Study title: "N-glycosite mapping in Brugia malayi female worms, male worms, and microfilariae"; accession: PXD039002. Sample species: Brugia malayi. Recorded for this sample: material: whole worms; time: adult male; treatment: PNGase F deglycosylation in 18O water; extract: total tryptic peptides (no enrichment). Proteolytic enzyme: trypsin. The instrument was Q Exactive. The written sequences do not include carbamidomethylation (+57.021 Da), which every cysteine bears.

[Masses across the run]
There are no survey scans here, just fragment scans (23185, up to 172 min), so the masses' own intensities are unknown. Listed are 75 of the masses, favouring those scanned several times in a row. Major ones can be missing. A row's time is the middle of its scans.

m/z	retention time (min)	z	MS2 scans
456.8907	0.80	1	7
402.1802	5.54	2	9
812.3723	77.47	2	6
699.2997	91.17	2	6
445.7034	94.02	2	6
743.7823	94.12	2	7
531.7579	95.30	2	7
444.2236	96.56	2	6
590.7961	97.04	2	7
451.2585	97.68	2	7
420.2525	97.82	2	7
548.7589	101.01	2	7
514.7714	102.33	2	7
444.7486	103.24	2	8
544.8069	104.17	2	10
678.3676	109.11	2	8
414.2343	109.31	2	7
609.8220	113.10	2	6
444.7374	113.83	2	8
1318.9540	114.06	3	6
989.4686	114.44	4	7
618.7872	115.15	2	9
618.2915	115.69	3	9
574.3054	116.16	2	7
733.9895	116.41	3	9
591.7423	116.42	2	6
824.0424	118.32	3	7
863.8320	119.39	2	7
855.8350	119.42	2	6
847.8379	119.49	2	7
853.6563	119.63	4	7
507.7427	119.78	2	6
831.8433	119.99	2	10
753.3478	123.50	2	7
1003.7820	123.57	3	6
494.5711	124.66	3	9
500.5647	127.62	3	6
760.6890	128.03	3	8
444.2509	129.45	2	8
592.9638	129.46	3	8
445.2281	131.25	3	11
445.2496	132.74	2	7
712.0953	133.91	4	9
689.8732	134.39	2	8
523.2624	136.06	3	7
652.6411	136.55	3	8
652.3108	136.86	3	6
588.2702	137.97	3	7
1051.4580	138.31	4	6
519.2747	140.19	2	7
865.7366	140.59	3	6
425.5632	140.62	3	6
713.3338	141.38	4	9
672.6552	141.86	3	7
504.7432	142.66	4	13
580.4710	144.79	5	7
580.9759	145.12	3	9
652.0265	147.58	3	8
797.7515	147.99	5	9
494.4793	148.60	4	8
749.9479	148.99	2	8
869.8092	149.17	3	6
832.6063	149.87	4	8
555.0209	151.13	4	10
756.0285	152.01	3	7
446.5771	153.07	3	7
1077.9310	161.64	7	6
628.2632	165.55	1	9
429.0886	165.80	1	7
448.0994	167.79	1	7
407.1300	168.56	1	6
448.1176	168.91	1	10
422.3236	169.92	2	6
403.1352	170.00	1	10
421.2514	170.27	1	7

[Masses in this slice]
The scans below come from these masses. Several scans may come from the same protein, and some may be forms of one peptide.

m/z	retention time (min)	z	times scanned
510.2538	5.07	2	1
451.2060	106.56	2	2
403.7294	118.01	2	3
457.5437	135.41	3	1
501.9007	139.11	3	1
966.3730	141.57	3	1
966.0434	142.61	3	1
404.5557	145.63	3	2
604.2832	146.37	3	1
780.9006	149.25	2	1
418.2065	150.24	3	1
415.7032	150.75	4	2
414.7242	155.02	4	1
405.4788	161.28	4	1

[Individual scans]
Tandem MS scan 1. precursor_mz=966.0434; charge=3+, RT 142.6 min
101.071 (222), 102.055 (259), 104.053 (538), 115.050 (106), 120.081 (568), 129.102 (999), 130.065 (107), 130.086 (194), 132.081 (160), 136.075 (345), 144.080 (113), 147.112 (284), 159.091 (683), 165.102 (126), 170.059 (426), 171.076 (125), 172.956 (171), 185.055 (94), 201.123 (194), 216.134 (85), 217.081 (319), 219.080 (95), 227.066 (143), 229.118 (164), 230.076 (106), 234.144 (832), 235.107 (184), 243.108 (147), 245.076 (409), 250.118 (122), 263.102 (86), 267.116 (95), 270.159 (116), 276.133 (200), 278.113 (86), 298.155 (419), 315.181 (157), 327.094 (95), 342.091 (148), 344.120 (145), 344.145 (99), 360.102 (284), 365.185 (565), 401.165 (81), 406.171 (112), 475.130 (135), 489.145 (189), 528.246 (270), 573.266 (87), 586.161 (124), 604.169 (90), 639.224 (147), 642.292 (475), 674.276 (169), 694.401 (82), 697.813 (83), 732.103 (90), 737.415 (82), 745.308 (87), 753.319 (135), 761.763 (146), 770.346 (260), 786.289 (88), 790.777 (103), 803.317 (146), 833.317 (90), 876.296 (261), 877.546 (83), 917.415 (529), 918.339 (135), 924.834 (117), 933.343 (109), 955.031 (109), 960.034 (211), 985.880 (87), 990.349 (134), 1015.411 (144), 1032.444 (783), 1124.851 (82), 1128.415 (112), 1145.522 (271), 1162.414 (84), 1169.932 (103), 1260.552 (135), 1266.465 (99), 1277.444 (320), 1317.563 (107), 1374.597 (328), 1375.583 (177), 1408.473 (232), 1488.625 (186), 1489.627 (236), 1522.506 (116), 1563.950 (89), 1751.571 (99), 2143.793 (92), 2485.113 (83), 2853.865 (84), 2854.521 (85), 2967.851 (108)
Assignment: WKDEDEDEDDMNGGDLDFQNYMSK
P(correct): 0.99
Annotation:
| m/z | ion |
|---|---|
| 101.071 | imm Q |
| 102.055 | imm E |
| 104.053 | imm M |
| 115.050 | int GG |
| 120.081 | imm F |
| 129.102 | y1-18 |
| 130.086 | y1-17 |
| 136.075 | imm Y |
| 147.112 | y1 |
| 159.091 | imm W |
| 201.123 | int DL-28 |
| 216.134 | y2-18 |
| 217.081 | int DE-28 |
| 219.080 | int MS |
| 227.066 | int DE-18 |
| 229.118 | int DL |
| 230.076 | int GGD |
| 234.144 | y2 |
| 235.107 | int DF-28 |
| 243.108 | int QN |
| 245.076 | int DE |
| 250.118 | int NY-28 |
| 263.102 | int DF |
| 276.133 | int FQ |
| 278.113 | int NY |
| 298.155 | b2-17 |
| 315.181 | b2 |
| 342.091 | int DED-18 |
| 344.120 | int NGGD |
| 344.145 | int DLD |
| 360.102 | int DED |
| 365.185 | y3 |
| 401.165 | int GDLD |
| 406.171 | int QNY |
| 475.130 | int DEDD |
| 489.145 | int DEDE |
| 528.246 | y4 |
| 573.266 | y9^2 |
| 639.224 | b10^2 |
| 642.292 | y5 |
| 674.276 | b5 |
| 753.319 | y6-17 |
| 761.763 | b12^2 |
| 770.346 | y6 |
| 786.289 | b6-17 |
| 803.317 | b6 |
| 876.296 | b15^2 |
| 917.415 | y7 |
| 918.339 | b7 |
| 960.034 | precursor-18^3 |
| 990.349 | b17^2 |
| 1015.411 | y8-17 |
| 1032.444 | y8 |
| 1145.522 | y9 |
| 1162.414 | b9 |
| 1260.552 | y10 |
| 1266.465 | b21^2 |
| 1277.444 | b10 |
| 1317.563 | y11 |
| 1374.597 | y12 |
| 1408.473 | b11 |
| 1488.625 | y13 |
| 1489.627 | y13+i |
| 1522.506 | b12 |
| 1751.571 | b15 |

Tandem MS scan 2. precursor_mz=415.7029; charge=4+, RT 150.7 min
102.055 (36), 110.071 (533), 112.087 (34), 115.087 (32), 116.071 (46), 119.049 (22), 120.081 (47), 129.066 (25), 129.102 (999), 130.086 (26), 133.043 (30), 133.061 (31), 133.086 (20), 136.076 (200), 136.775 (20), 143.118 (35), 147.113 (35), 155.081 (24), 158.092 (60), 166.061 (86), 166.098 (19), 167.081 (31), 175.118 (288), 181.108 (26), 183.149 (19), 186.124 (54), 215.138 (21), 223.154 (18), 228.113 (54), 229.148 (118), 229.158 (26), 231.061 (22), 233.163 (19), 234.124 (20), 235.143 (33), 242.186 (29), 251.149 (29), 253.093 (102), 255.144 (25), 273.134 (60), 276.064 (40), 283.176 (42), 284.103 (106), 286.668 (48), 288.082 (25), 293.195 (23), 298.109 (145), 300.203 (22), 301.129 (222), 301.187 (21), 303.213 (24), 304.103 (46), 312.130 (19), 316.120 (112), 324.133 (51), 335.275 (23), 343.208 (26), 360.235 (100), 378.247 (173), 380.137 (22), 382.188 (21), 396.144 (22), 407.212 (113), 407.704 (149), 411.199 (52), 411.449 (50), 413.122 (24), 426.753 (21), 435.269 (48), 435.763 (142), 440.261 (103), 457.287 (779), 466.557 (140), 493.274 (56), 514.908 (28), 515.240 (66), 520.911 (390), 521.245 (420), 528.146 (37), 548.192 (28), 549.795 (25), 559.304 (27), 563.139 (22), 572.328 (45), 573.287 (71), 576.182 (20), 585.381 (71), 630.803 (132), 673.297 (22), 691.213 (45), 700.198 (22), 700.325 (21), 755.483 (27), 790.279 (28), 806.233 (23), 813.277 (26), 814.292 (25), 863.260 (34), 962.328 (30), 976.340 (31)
Assignment: VYHDCDDGLKPGKR
P(correct): 0.99
Annotation:
| m/z | ion |
|---|---|
| 110.071 | imm H |
| 112.087 | imm R-17 |
| 133.043 | imm C(cam) |
| 136.076 | imm Y |
| 155.081 | int PG |
| 158.092 | y1-17 |
| 175.118 | y1 |
| 186.124 | int GK |
| 229.148 | y4^2 |
| 231.061 | int DD |
| 235.143 | a2 |
| 242.186 | int LK |
| 253.093 | int HD |
| 273.134 | int YH-28 |
| 276.064 | int DC |
| 283.176 | int KPG |
| 288.082 | int DDG |
| 293.195 | y5^2 |
| 301.129 | int YH |
| 303.213 | y2 |
| 343.208 | y3-17 |
| 360.235 | y3 |
| 378.247 | y7^2 |
| 382.188 | b3-18 |
| 411.199 | precursor-18^4 |
| 411.449 | precursor-17^4 |
| 413.122 | int HDC |
| 426.753 | y8-18^2 |
| 435.763 | y8^2 |
| 440.261 | y4-17 |
| 457.287 | y4 |
| 466.557 | y12^3 |
| 493.274 | y9^2 |
| 520.911 | y13^3 |
| 521.245 | y13^3+i |
| 528.146 | int HDCD |
| 573.287 | y10^2 |
| 576.182 | int YHDC |
| 585.381 | y5 |
| 630.803 | y11^2 |
| 755.483 | y7 |
| 790.279 | b6 |
| 962.328 | b8 |

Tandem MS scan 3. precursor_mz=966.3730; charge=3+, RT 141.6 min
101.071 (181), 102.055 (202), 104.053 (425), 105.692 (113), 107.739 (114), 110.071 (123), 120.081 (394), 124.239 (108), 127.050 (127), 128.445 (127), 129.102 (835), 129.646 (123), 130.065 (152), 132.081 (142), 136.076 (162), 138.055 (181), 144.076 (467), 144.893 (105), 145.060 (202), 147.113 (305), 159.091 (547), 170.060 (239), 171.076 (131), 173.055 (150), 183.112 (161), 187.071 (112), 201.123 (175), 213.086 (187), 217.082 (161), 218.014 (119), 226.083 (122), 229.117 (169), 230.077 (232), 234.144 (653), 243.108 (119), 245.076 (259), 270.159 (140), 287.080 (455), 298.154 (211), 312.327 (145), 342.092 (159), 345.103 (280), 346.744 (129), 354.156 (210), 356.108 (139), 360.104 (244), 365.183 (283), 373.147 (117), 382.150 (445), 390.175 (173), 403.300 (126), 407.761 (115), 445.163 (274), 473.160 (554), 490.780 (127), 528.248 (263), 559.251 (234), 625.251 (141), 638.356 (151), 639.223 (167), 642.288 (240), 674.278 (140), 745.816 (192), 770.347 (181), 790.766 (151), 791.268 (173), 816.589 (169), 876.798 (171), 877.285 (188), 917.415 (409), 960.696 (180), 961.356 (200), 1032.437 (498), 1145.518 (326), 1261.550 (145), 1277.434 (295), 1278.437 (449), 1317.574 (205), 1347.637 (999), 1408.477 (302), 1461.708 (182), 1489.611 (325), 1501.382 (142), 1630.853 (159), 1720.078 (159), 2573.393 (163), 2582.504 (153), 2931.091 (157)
Against scan 1, the neutral mass is about 0.99 Da heavier. Recurring here: that scan's y3, y4, y5, y6, y7, y8, y9 and y11. Shifted by that mass, divided by the ion's charge: that scan's b15^2 to 876.798, y13 to 1489.611.
Assignment: WKDEDEDEDDMN(deam)GGDLDFQNYMSK
P(correct): 0.95
Annotation:
| m/z | ion |
|---|---|
| 101.071 | imm Q |
| 102.055 | imm E |
| 104.053 | imm M |
| 120.081 | imm F |
| 129.102 | y1-18 |
| 136.076 | imm Y |
| 147.113 | y1 |
| 159.091 | imm W |
| 230.077 | int N(deam)GG |
| 234.144 | y2 |
| 298.154 | b2-17 |
| 342.092 | int DED-18 |
| 345.103 | int N(deam)GGD |
| 360.104 | int DED |
| 365.183 | y3 |
| 390.175 | int FQN |
| 528.248 | y4 |
| 559.251 | b4 |
| 639.223 | b10^2 |
| 642.288 | y5 |
| 674.278 | b5 |
| 770.347 | y6 |
| 790.766 | b13^2 |
| 791.268 | b13^2+i |
| 876.798 | b15^2 |
| 917.415 | y7 |
| 960.696 | precursor-17^3 |
| 1032.437 | y8 |
| 1145.518 | y9 |
| 1277.434 | b10 |
| 1278.437 | b10+i |
| 1317.574 | y11 |
| 1408.477 | b11 |
| 1489.611 | y13 |

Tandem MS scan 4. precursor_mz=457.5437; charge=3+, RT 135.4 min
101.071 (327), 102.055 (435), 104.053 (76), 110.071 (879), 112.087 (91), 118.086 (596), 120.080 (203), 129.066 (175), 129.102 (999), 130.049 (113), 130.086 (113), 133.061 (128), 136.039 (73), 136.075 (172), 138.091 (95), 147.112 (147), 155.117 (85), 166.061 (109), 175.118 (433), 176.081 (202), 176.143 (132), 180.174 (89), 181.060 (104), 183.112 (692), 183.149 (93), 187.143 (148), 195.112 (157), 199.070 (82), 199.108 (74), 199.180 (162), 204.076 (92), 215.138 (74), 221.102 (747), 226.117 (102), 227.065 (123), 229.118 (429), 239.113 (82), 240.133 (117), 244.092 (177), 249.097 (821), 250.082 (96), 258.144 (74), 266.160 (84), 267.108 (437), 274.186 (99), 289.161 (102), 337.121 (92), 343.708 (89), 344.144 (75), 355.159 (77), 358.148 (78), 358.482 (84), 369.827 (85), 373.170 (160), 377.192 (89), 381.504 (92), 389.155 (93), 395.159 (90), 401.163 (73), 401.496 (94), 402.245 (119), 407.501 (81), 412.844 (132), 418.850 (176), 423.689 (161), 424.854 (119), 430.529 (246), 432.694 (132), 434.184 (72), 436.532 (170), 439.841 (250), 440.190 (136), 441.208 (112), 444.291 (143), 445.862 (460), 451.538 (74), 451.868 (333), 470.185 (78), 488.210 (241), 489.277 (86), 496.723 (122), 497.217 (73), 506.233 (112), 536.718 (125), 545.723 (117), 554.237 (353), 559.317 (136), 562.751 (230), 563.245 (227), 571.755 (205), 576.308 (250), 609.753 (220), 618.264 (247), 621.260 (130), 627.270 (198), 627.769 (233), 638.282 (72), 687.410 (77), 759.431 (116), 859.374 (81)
Assignment: no peptide assigned

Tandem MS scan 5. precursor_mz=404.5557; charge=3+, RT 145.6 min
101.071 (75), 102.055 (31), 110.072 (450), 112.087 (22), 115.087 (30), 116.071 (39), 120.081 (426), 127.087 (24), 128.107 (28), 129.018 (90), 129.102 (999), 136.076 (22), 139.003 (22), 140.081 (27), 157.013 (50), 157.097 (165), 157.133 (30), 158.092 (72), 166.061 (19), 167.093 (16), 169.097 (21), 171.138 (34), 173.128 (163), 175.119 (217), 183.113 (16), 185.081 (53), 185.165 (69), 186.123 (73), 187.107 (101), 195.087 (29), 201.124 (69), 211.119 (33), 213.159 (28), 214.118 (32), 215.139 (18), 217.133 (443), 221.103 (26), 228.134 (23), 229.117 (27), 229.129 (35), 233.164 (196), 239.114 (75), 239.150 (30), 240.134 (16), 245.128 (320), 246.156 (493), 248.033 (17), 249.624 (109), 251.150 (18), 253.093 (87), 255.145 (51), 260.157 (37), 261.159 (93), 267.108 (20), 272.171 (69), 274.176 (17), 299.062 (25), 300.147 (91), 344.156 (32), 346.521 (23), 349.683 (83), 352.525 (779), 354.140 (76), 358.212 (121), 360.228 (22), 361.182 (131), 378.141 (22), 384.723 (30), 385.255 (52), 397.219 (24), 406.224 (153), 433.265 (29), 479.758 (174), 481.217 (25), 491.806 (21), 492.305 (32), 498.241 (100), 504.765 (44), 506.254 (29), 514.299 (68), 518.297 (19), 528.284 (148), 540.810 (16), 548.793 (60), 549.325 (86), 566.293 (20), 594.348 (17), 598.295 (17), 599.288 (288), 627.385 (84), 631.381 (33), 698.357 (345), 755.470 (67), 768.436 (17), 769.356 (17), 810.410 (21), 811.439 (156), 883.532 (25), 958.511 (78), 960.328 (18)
Assignment: GVPFIVTHDAR
P(correct): 0.99
Annotation:
| m/z | ion |
|---|---|
| 110.072 | imm H |
| 112.087 | imm R-17 |
| 120.081 | imm F |
| 129.102 | a2 |
| 157.097 | b2 |
| 158.092 | y1-17 |
| 173.128 | int VT-28 |
| 175.119 | y1 |
| 183.113 | int VT-18 |
| 185.165 | int IV-28 |
| 201.124 | int VT |
| 211.119 | int TH-28 |
| 213.159 | int IV |
| 217.133 | int PF-28 |
| 221.103 | int TH-18 |
| 229.129 | y2-17 |
| 233.164 | int FI-28 |
| 239.114 | int TH |
| 245.128 | int PF |
| 246.156 | y2 |
| 249.624 | y4^2 |
| 253.093 | int HD |
| 261.159 | int FI |
| 300.147 | y5^2 |
| 344.156 | y3-17 |
| 349.683 | y6^2 |
| 352.525 | y9^3 |
| 354.140 | int THD |
| 358.212 | int PFI |
| 360.228 | int FIV |
| 361.182 | y3 |
| 397.219 | y7-18^2 |
| 406.224 | y7^2 |
| 479.758 | y8^2 |
| 481.217 | y4-17 |
| 498.241 | y4 |
| 514.299 | b5 |
| 528.284 | y9^2 |
| 599.288 | y5 |
| 698.357 | y6 |
| 811.439 | y7 |
| 958.511 | y8 |

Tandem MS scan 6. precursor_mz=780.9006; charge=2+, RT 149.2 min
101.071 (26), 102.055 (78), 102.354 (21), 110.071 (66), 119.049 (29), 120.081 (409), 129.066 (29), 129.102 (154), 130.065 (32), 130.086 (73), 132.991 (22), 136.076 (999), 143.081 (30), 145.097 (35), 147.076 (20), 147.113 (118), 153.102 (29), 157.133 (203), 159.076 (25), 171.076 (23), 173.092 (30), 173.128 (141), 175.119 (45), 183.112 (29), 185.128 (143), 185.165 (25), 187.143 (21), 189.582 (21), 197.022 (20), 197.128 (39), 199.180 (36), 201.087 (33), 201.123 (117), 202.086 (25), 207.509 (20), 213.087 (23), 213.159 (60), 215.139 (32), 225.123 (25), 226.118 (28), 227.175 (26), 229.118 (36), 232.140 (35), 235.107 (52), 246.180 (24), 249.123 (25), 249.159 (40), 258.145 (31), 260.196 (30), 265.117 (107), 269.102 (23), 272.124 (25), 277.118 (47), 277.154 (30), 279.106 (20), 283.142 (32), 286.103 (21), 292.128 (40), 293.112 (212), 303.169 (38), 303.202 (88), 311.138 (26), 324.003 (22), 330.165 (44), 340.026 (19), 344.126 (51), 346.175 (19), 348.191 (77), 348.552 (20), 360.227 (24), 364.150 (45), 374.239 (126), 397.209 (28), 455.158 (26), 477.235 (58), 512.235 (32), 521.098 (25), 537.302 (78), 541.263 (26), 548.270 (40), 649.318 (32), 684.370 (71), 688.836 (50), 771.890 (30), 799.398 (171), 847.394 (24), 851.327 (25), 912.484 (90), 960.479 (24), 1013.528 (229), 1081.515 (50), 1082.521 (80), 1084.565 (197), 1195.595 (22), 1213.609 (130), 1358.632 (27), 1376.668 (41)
Assignment: ALYEATLDFYAGVK
P(correct): 0.99
Annotation:
| m/z | ion |
|---|---|
| 101.071 | int AG-28 |
| 102.055 | imm E |
| 120.081 | imm F |
| 129.066 | int AG |
| 129.102 | y1-18 |
| 130.086 | y1-17 |
| 136.076 | imm Y |
| 145.097 | int AT-28 |
| 147.113 | y1 |
| 157.133 | a2 |
| 173.092 | int AT |
| 185.128 | b2 |
| 187.143 | int TL-28 |
| 197.128 | int TL-18 |
| 201.087 | int EA |
| 201.123 | int LD-28 |
| 215.139 | int TL |
| 229.118 | int LD |
| 235.107 | int YA |
| 246.180 | y2 |
| 249.159 | int LY-28 |
| 265.117 | int YE-28 |
| 277.154 | int LY |
| 283.142 | int FY-28 |
| 292.128 | int YAG |
| 293.112 | int YE |
| 303.202 | y3 |
| 311.138 | int FY |
| 330.165 | int TLD |
| 348.191 | b3 |
| 364.150 | int YEA |
| 374.239 | y4 |
| 477.235 | b4 |
| 537.302 | y5 |
| 548.270 | b5 |
| 649.318 | b6 |
| 684.370 | y6 |
| 688.836 | y12^2 |
| 771.890 | precursor-18^2 |
| 799.398 | y7 |
| 912.484 | y8 |
| 1013.528 | y9 |
| 1084.565 | y10 |
| 1195.595 | y11-18 |
| 1213.609 | y11 |
| 1376.668 | y12 |

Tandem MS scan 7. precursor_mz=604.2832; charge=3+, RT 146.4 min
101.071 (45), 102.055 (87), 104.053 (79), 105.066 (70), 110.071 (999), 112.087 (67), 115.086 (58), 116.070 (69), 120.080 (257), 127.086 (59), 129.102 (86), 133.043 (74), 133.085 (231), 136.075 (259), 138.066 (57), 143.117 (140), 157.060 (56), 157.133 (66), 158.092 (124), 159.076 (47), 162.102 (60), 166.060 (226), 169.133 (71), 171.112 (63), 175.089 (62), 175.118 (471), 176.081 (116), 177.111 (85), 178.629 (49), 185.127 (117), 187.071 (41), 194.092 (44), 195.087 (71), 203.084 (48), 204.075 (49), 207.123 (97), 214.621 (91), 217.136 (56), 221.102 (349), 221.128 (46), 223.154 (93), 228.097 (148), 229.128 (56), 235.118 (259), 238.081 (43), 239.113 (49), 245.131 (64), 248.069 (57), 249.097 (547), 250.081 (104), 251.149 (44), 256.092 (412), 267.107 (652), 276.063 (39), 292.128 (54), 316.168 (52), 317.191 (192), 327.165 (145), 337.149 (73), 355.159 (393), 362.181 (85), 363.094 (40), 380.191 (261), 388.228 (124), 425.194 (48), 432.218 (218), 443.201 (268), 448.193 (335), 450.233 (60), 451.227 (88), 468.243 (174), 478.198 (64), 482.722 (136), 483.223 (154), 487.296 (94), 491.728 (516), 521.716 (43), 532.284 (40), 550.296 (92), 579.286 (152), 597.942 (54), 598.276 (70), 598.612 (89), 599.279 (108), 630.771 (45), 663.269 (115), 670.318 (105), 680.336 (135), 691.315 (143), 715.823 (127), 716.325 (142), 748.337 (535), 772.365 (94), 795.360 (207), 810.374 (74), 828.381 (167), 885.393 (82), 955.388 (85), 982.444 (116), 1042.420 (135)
Assignment: no peptide assigned

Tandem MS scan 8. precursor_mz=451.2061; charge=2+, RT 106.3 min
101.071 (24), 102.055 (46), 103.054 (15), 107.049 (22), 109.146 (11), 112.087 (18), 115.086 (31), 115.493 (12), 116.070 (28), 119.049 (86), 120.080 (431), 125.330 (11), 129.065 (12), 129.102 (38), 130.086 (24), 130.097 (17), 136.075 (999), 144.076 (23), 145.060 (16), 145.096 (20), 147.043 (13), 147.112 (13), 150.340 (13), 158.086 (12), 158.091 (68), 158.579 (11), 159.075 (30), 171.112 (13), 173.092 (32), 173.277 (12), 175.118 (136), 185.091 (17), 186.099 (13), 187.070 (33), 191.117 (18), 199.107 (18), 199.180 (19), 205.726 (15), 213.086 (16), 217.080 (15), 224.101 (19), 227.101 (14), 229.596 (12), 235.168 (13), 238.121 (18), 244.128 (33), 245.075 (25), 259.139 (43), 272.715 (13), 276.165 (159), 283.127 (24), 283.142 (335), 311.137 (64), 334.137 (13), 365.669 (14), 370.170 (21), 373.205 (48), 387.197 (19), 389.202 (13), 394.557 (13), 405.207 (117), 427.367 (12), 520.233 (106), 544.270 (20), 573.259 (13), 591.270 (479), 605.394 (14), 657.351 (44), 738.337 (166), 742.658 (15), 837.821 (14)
Assignment: YFADETR
P(correct): 0.99
Annotation:
| m/z | ion |
|---|---|
| 102.055 | imm E |
| 112.087 | imm R-17 |
| 120.080 | imm F |
| 136.075 | imm Y |
| 158.091 | y1-17 |
| 159.075 | int AD-28 |
| 175.118 | y1 |
| 187.070 | int AD |
| 217.080 | int DE-28 |
| 245.075 | int DE |
| 259.139 | y2-17 |
| 276.165 | y2 |
| 283.142 | a2 |
| 311.137 | b2 |
| 334.137 | int FAD |
| 387.197 | y3-18 |
| 405.207 | y3 |
| 520.233 | y4 |
| 573.259 | y5-18 |
| 591.270 | y5 |
| 738.337 | y6 |

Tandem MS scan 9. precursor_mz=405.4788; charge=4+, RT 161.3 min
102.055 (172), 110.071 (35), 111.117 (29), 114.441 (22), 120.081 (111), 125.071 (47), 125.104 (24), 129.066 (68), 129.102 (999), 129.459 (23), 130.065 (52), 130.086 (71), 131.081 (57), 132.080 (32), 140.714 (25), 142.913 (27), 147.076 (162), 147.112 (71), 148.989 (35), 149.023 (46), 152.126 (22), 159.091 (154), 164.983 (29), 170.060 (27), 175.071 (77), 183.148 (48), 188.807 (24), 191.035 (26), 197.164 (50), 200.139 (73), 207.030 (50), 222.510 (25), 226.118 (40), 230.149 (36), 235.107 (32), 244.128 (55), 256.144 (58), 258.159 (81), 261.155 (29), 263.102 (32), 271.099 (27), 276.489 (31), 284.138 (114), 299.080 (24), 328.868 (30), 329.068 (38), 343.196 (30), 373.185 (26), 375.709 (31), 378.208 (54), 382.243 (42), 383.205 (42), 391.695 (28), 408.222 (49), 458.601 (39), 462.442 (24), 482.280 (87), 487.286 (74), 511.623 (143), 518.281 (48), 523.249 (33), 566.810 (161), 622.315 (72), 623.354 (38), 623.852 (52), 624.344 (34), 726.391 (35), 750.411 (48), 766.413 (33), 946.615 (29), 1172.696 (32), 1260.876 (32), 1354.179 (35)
Assignment: SSAKLPWVKVDFNK
P(correct): 0.99
Annotation:
| m/z | ion |
|---|---|
| 120.081 | imm F |
| 129.102 | y1-18 |
| 130.086 | y1-17 |
| 131.081 | y2^2 |
| 147.076 | a2 |
| 147.112 | y1 |
| 159.091 | imm W |
| 175.071 | b2 |
| 244.128 | y2-17 |
| 261.155 | y2 |
| 343.196 | int KVD |
| 375.709 | y6^2 |
| 378.208 | y9^3 |
| 383.205 | int PWV |
| 408.222 | y3 |
| 458.601 | y11^3 |
| 482.280 | y12^3 |
| 487.286 | b5 |
| 518.281 | y8^2 |
| 523.249 | y4 |
| 566.810 | y9^2 |
| 622.315 | y5 |
| 623.354 | y10^2 |
| 623.852 | y10^2+i |
| 750.411 | y6 |

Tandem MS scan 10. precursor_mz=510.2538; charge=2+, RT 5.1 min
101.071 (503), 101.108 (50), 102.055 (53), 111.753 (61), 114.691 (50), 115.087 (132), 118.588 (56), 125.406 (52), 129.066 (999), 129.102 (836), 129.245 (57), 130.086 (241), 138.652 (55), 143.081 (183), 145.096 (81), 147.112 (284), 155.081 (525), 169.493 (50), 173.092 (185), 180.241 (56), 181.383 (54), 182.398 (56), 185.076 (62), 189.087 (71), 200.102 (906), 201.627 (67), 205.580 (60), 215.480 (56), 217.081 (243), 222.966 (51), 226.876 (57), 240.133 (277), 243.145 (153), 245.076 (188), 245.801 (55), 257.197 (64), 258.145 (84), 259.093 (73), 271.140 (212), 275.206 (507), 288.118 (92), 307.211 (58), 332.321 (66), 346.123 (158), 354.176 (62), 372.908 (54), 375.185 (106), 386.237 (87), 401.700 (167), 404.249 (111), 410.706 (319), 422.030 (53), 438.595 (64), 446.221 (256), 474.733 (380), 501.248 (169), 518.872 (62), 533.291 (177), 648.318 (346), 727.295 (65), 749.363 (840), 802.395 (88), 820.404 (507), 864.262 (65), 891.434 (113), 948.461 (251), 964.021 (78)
Assignment: AGAATDEEKK
P(correct): 0.99
Annotation:
| m/z | ion |
|---|---|
| 101.071 | a2 |
| 101.108 | imm K |
| 102.055 | imm E |
| 115.087 | int AA-28 |
| 129.066 | b2 |
| 129.102 | y1-18 |
| 130.086 | y1-17 |
| 143.081 | int AA |
| 145.096 | int AT-28 |
| 147.112 | y1 |
| 155.081 | int AT-18 |
| 173.092 | int AT |
| 189.087 | int TD-28 |
| 200.102 | b3 |
| 217.081 | int TD |
| 240.133 | int EK-18 |
| 243.145 | a4 |
| 245.076 | int DE |
| 257.197 | y2-18 |
| 258.145 | int EK |
| 259.093 | int EE |
| 271.140 | b4 |
| 275.206 | y2 |
| 288.118 | int ATD |
| 346.123 | int TDE |
| 354.176 | b5-18 |
| 375.185 | y6^2 |
| 386.237 | y3-18 |
| 401.700 | y7-18^2 |
| 404.249 | y3 |
| 410.706 | y7^2 |
| 446.221 | y8^2 |
| 474.733 | y9^2 |
| 501.248 | precursor-18^2 |
| 533.291 | y4 |
| 648.318 | y5 |
| 749.363 | y6 |
| 802.395 | y7-18 |
| 820.404 | y7 |
| 891.434 | y8 |
| 948.461 | y9 |

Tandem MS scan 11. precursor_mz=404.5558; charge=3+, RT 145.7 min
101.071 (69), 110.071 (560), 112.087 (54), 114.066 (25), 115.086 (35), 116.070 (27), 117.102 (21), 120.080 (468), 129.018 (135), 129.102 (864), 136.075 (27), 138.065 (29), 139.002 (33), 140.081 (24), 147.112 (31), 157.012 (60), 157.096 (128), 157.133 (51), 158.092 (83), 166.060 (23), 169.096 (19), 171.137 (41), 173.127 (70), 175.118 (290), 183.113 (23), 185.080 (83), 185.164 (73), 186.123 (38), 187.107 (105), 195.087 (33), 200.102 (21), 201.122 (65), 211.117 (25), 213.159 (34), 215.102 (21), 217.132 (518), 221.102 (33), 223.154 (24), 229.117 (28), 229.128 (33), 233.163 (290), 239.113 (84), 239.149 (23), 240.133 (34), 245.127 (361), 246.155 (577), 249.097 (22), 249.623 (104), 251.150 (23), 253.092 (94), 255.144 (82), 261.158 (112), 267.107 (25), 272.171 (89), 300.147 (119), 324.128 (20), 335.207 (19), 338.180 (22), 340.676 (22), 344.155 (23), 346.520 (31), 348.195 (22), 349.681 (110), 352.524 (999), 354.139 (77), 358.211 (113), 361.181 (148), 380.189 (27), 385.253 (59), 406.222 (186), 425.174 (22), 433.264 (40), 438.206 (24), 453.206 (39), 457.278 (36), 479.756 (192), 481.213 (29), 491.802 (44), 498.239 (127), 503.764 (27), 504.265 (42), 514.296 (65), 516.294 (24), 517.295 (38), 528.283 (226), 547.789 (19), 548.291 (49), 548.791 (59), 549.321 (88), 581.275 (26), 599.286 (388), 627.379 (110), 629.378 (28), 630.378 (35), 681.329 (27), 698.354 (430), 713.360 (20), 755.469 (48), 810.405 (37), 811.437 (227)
The same precursor as scan 5 and at about the same time. Recurring here: scan 5's y5^2, y6, y6^2, y7, y7^2, y8^2, y9^2 and y9^3.
Assignment: GVPFIVTHDAR
P(correct): 0.99
Annotation:
| m/z | ion |
|---|---|
| 110.071 | imm H |
| 112.087 | imm R-17 |
| 120.080 | imm F |
| 129.102 | a2 |
| 157.096 | b2 |
| 158.092 | y1-17 |
| 173.127 | int VT-28 |
| 175.118 | y1 |
| 183.113 | int VT-18 |
| 185.164 | int IV-28 |
| 201.122 | int VT |
| 211.117 | int TH-28 |
| 213.159 | int IV |
| 217.132 | int PF-28 |
| 221.102 | int TH-18 |
| 229.128 | y2-17 |
| 233.163 | int FI-28 |
| 239.113 | int TH |
| 245.127 | int PF |
| 246.155 | y2 |
| 249.623 | y4^2 |
| 253.092 | int HD |
| 261.158 | int FI |
| 300.147 | y5^2 |
| 324.128 | int HDA |
| 338.180 | int VTH |
| 340.676 | y6-18^2 |
| 344.155 | y3-17 |
| 349.681 | y6^2 |
| 352.524 | y9^3 |
| 354.139 | int THD |
| 358.211 | int PFI |
| 361.181 | y3 |
| 406.222 | y7^2 |
| 425.174 | int THDA |
| 453.206 | int VTHD |
| 457.278 | int VPFI |
| 479.756 | y8^2 |
| 481.213 | y4-17 |
| 498.239 | y4 |
| 514.296 | b5 |
| 528.283 | y9^2 |
| 581.275 | y5-18 |
| 599.286 | y5 |
| 681.329 | y6-17 |
| 698.354 | y6 |
| 811.437 | y7 |

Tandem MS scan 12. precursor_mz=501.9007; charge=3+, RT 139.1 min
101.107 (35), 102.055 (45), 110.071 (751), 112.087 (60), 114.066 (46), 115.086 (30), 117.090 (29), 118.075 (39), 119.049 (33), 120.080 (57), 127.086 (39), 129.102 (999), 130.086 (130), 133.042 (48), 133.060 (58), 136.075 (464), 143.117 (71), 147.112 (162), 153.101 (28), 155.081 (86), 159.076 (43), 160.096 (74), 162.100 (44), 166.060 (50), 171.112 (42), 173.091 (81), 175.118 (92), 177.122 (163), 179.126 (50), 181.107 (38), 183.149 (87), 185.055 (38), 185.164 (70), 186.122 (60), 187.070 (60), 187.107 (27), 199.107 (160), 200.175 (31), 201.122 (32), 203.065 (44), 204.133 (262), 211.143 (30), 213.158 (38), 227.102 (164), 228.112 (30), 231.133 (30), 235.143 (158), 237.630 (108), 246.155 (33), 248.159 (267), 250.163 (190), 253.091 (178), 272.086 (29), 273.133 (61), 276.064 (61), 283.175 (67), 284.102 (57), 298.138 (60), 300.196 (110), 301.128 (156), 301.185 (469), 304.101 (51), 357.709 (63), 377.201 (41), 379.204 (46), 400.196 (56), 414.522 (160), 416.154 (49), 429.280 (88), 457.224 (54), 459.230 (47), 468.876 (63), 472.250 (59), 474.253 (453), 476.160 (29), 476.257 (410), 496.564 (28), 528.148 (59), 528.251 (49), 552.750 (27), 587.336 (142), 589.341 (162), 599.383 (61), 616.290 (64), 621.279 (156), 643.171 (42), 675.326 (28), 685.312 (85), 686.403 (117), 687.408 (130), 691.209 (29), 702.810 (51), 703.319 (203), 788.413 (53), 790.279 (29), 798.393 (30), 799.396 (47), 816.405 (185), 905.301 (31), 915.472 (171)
Compared with scan 2, this peptide measures about 156.10 Da lighter. Shared peaks include scan 2's b6. Moved by the same mass: that scan's y2 to 147.112 (y1 here), y3 to 204.133 (y2 here), y4 to 301.185 (y3 here), y5 to 429.280 (y4 here), y7 to 599.383 (y6 here).
Assignment: VYHDCDDGLKPGK
P(correct): 0.99
Annotation:
| m/z | ion |
|---|---|
| 101.107 | imm K |
| 110.071 | imm H |
| 129.102 | y1-18 |
| 130.086 | y1-17 |
| 133.042 | imm C(cam) |
| 136.075 | imm Y |
| 147.112 | y1 |
| 186.122 | y2-18 |
| 187.107 | y2-17 |
| 204.133 | y2 |
| 235.143 | a2 |
| 283.175 | y3-18 |
| 300.196 | y6^2 |
| 301.185 | y3 |
| 357.709 | y7^2 |
| 400.196 | b3 |
| 414.522 | y11^3 |
| 416.154 | int YHD |
| 429.280 | y4 |
| 468.876 | y12^3 |
| 528.148 | int HDCD |
| 552.750 | y10^2 |
| 599.383 | y6 |
| 621.279 | y11^2 |
| 702.810 | y12^2 |
| 790.279 | b6 |
| 905.301 | b7 |
Likely interfering peptide: KVGESDSIVLPEAR, 3+, precursor 500.61. Ions: y1 175.118, y2 246.155, y4 472.250, b6 616.290, b7 703.319, b8 816.405, b9 915.472

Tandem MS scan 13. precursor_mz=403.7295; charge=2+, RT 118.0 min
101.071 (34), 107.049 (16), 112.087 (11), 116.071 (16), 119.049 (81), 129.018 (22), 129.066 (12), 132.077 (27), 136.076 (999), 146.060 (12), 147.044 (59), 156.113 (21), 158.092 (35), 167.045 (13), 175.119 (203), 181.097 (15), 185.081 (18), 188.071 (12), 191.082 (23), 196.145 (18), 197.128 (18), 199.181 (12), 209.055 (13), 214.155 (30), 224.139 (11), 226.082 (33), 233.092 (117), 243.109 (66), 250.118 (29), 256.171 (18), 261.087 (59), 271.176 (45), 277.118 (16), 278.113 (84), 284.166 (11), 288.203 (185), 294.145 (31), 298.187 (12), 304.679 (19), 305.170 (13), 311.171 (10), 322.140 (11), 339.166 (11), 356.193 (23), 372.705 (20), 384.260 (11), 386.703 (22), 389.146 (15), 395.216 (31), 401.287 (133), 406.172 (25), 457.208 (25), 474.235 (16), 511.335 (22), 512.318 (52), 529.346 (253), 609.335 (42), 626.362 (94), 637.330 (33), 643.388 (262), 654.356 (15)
Assignment: GGYGAIIR
P(correct): 0.98
Annotation:
| m/z | ion |
|---|---|
| 101.071 | int GA-28 |
| 112.087 | imm R-17 |
| 129.066 | int GA |
| 136.076 | imm Y |
| 158.092 | y1-17 |
| 175.119 | y1 |
| 250.118 | a3 |
| 271.176 | y2-17 |
| 278.113 | b3 |
| 288.203 | y2 |
| 384.260 | y3-17 |
| 395.216 | precursor-17^2 |
| 401.287 | y3 |
| 406.172 | b5 |
| 512.318 | y5-17 |
| 529.346 | y5 |

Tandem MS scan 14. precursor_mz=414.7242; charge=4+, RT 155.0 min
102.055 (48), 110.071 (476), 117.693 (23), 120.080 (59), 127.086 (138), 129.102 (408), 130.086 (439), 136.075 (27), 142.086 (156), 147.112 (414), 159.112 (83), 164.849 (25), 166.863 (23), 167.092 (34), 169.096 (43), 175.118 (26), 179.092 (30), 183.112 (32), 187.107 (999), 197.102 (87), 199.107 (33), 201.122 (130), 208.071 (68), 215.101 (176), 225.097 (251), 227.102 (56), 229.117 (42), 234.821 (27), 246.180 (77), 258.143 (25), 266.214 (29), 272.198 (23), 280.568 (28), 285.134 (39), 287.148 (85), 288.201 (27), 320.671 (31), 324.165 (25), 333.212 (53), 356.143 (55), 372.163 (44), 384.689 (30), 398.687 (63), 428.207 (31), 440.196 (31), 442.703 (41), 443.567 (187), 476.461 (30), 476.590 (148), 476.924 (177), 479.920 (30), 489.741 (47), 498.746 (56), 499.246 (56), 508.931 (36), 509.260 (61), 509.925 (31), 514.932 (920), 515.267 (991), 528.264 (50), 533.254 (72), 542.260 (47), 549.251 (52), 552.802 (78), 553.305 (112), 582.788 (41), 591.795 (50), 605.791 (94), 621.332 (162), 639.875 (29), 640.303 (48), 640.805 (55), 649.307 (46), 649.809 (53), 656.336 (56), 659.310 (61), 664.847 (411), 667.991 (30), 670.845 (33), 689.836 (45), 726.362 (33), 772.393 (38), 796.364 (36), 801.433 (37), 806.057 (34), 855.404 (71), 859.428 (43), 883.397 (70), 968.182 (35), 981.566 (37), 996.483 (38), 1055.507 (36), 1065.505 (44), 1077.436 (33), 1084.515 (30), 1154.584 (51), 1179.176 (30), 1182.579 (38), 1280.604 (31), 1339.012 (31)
Assignment: LDVSHFRPEELSVK
P(correct): 0.99
Annotation:
| m/z | ion |
|---|---|
| 102.055 | imm E |
| 110.071 | imm H |
| 120.080 | imm F |
| 129.102 | y1-18 |
| 130.086 | y1-17 |
| 147.112 | y1 |
| 201.122 | a2 |
| 229.117 | b2 |
| 246.180 | y2 |
| 324.165 | int VSH |
| 333.212 | y3 |
| 356.143 | int PEE |
| 372.163 | int SHF |
| 443.567 | y11^3 |
| 476.590 | y12^3 |
| 476.924 | y12^3+i |
| 514.932 | y13^3 |
| 515.267 | y13^3+i |
| 528.264 | int SHFR |
| 552.802 | y9^2 |
| 605.791 | b10^2 |
| 621.332 | y10^2 |
| 656.336 | y11-17^2 |
| 664.847 | y11^2 |
| 801.433 | y7 |

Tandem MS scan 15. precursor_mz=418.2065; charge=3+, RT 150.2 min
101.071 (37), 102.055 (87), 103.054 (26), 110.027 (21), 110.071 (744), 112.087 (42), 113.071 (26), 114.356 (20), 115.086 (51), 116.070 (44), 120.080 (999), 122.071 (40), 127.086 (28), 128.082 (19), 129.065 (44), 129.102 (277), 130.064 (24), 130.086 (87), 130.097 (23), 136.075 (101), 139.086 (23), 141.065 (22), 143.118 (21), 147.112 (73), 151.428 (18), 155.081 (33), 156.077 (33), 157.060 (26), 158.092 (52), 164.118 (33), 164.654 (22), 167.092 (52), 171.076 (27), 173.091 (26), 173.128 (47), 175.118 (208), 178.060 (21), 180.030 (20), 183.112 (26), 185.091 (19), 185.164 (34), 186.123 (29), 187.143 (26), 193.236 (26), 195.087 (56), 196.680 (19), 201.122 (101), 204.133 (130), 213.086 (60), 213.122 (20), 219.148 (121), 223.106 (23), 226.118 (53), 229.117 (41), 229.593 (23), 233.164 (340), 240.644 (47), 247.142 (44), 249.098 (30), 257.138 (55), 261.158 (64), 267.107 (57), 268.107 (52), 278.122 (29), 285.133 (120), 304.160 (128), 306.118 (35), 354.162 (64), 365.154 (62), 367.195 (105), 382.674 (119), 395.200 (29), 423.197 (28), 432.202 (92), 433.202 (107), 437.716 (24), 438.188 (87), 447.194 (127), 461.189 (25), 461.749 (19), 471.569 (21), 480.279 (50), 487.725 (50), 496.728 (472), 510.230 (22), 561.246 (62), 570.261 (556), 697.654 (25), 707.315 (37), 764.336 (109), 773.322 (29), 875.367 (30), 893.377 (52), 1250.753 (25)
Assignment: LFVEGHHEER
P(correct): 0.99
Annotation:
| m/z | ion |
|---|---|
| 102.055 | imm E |
| 110.071 | imm H |
| 112.087 | imm R-17 |
| 120.080 | imm F |
| 158.092 | y1-17 |
| 167.092 | int GH-28 |
| 175.118 | y1 |
| 195.087 | int GH |
| 201.122 | int VE-28 |
| 219.148 | int FV-28 |
| 229.117 | int VE |
| 233.164 | a2 |
| 247.142 | int FV |
| 249.098 | int HE-18 |
| 261.158 | b2 |
| 267.107 | int HE |
| 304.160 | y2 |
| 354.162 | y5^2 |
| 382.674 | y6^2 |
| 423.197 | int VEGH |
| 433.202 | y3 |
| 438.188 | y7-18^2 |
| 447.194 | y7^2 |
| 461.189 | int EGHH |
| 487.725 | y8-18^2 |
| 496.728 | y8^2 |
| 570.261 | y4 |
| 707.315 | y5 |
| 764.336 | y6 |
| 875.367 | y7-18 |
| 893.377 | y7 |

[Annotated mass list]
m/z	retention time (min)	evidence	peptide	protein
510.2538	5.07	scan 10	AGAATDEEKK	Bma-daf-41
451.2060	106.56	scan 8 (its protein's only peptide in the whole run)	YFADETR	bma-paa-1 (rests on one peptide)
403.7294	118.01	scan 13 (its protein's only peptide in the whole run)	GGYGAIIR	Actin-related protein 2/3 complex subunit 5 (A0A0K0JH90) (rests on one peptide)
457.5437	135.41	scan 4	not assigned	-
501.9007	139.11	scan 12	VYHDCDDGLKPGK	Bm2964 (A0A0I9N5M5)
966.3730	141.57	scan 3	WKDEDEDEDDMN(deam)GGDLDFQNYMSK	Bma-daf-41
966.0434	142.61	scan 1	WKDEDEDEDDMNGGDLDFQNYMSK	Bma-daf-41
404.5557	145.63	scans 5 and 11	GVPFIVTHDAR	bma-rps-4
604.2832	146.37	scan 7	not assigned	-
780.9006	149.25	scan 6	ALYEATLDFYAGVK	Bma-daf-41
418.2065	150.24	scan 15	LFVEGHHEER	Bm6045, isoform b (A0A1P6C8F6)
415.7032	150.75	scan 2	VYHDCDDGLKPGKR	Bm2964 (A0A0I9N5M5)
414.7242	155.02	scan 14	LDVSHFRPEELSVK	Bm6045, isoform b (A0A1P6C8F6)
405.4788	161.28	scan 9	SSAKLPWVKVDFNK	Bma-daf-41

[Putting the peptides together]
- Scans 1, 3, 6, 9 and 10: 4 peptides of Hypothetical 19.4 kDa protein ZC395.10 in chromosome III, putative (Bma-daf-41, A0A4E9FFC5). These scans cover residues 53-66, 96-133 and 171-180 of its 196 residues.
- Scans 2 and 12: 2 peptides of Bm2964 (Bm2964, A0A0I9N5M5). These scans cover residues 84-97 of its 139 residues.
- Scans 14 and 15: 2 peptides of Bm6045, isoform b (Bm6591, A0A1P6C8F6). These scans cover residues 66-79 and 85-94 of its 158 residues.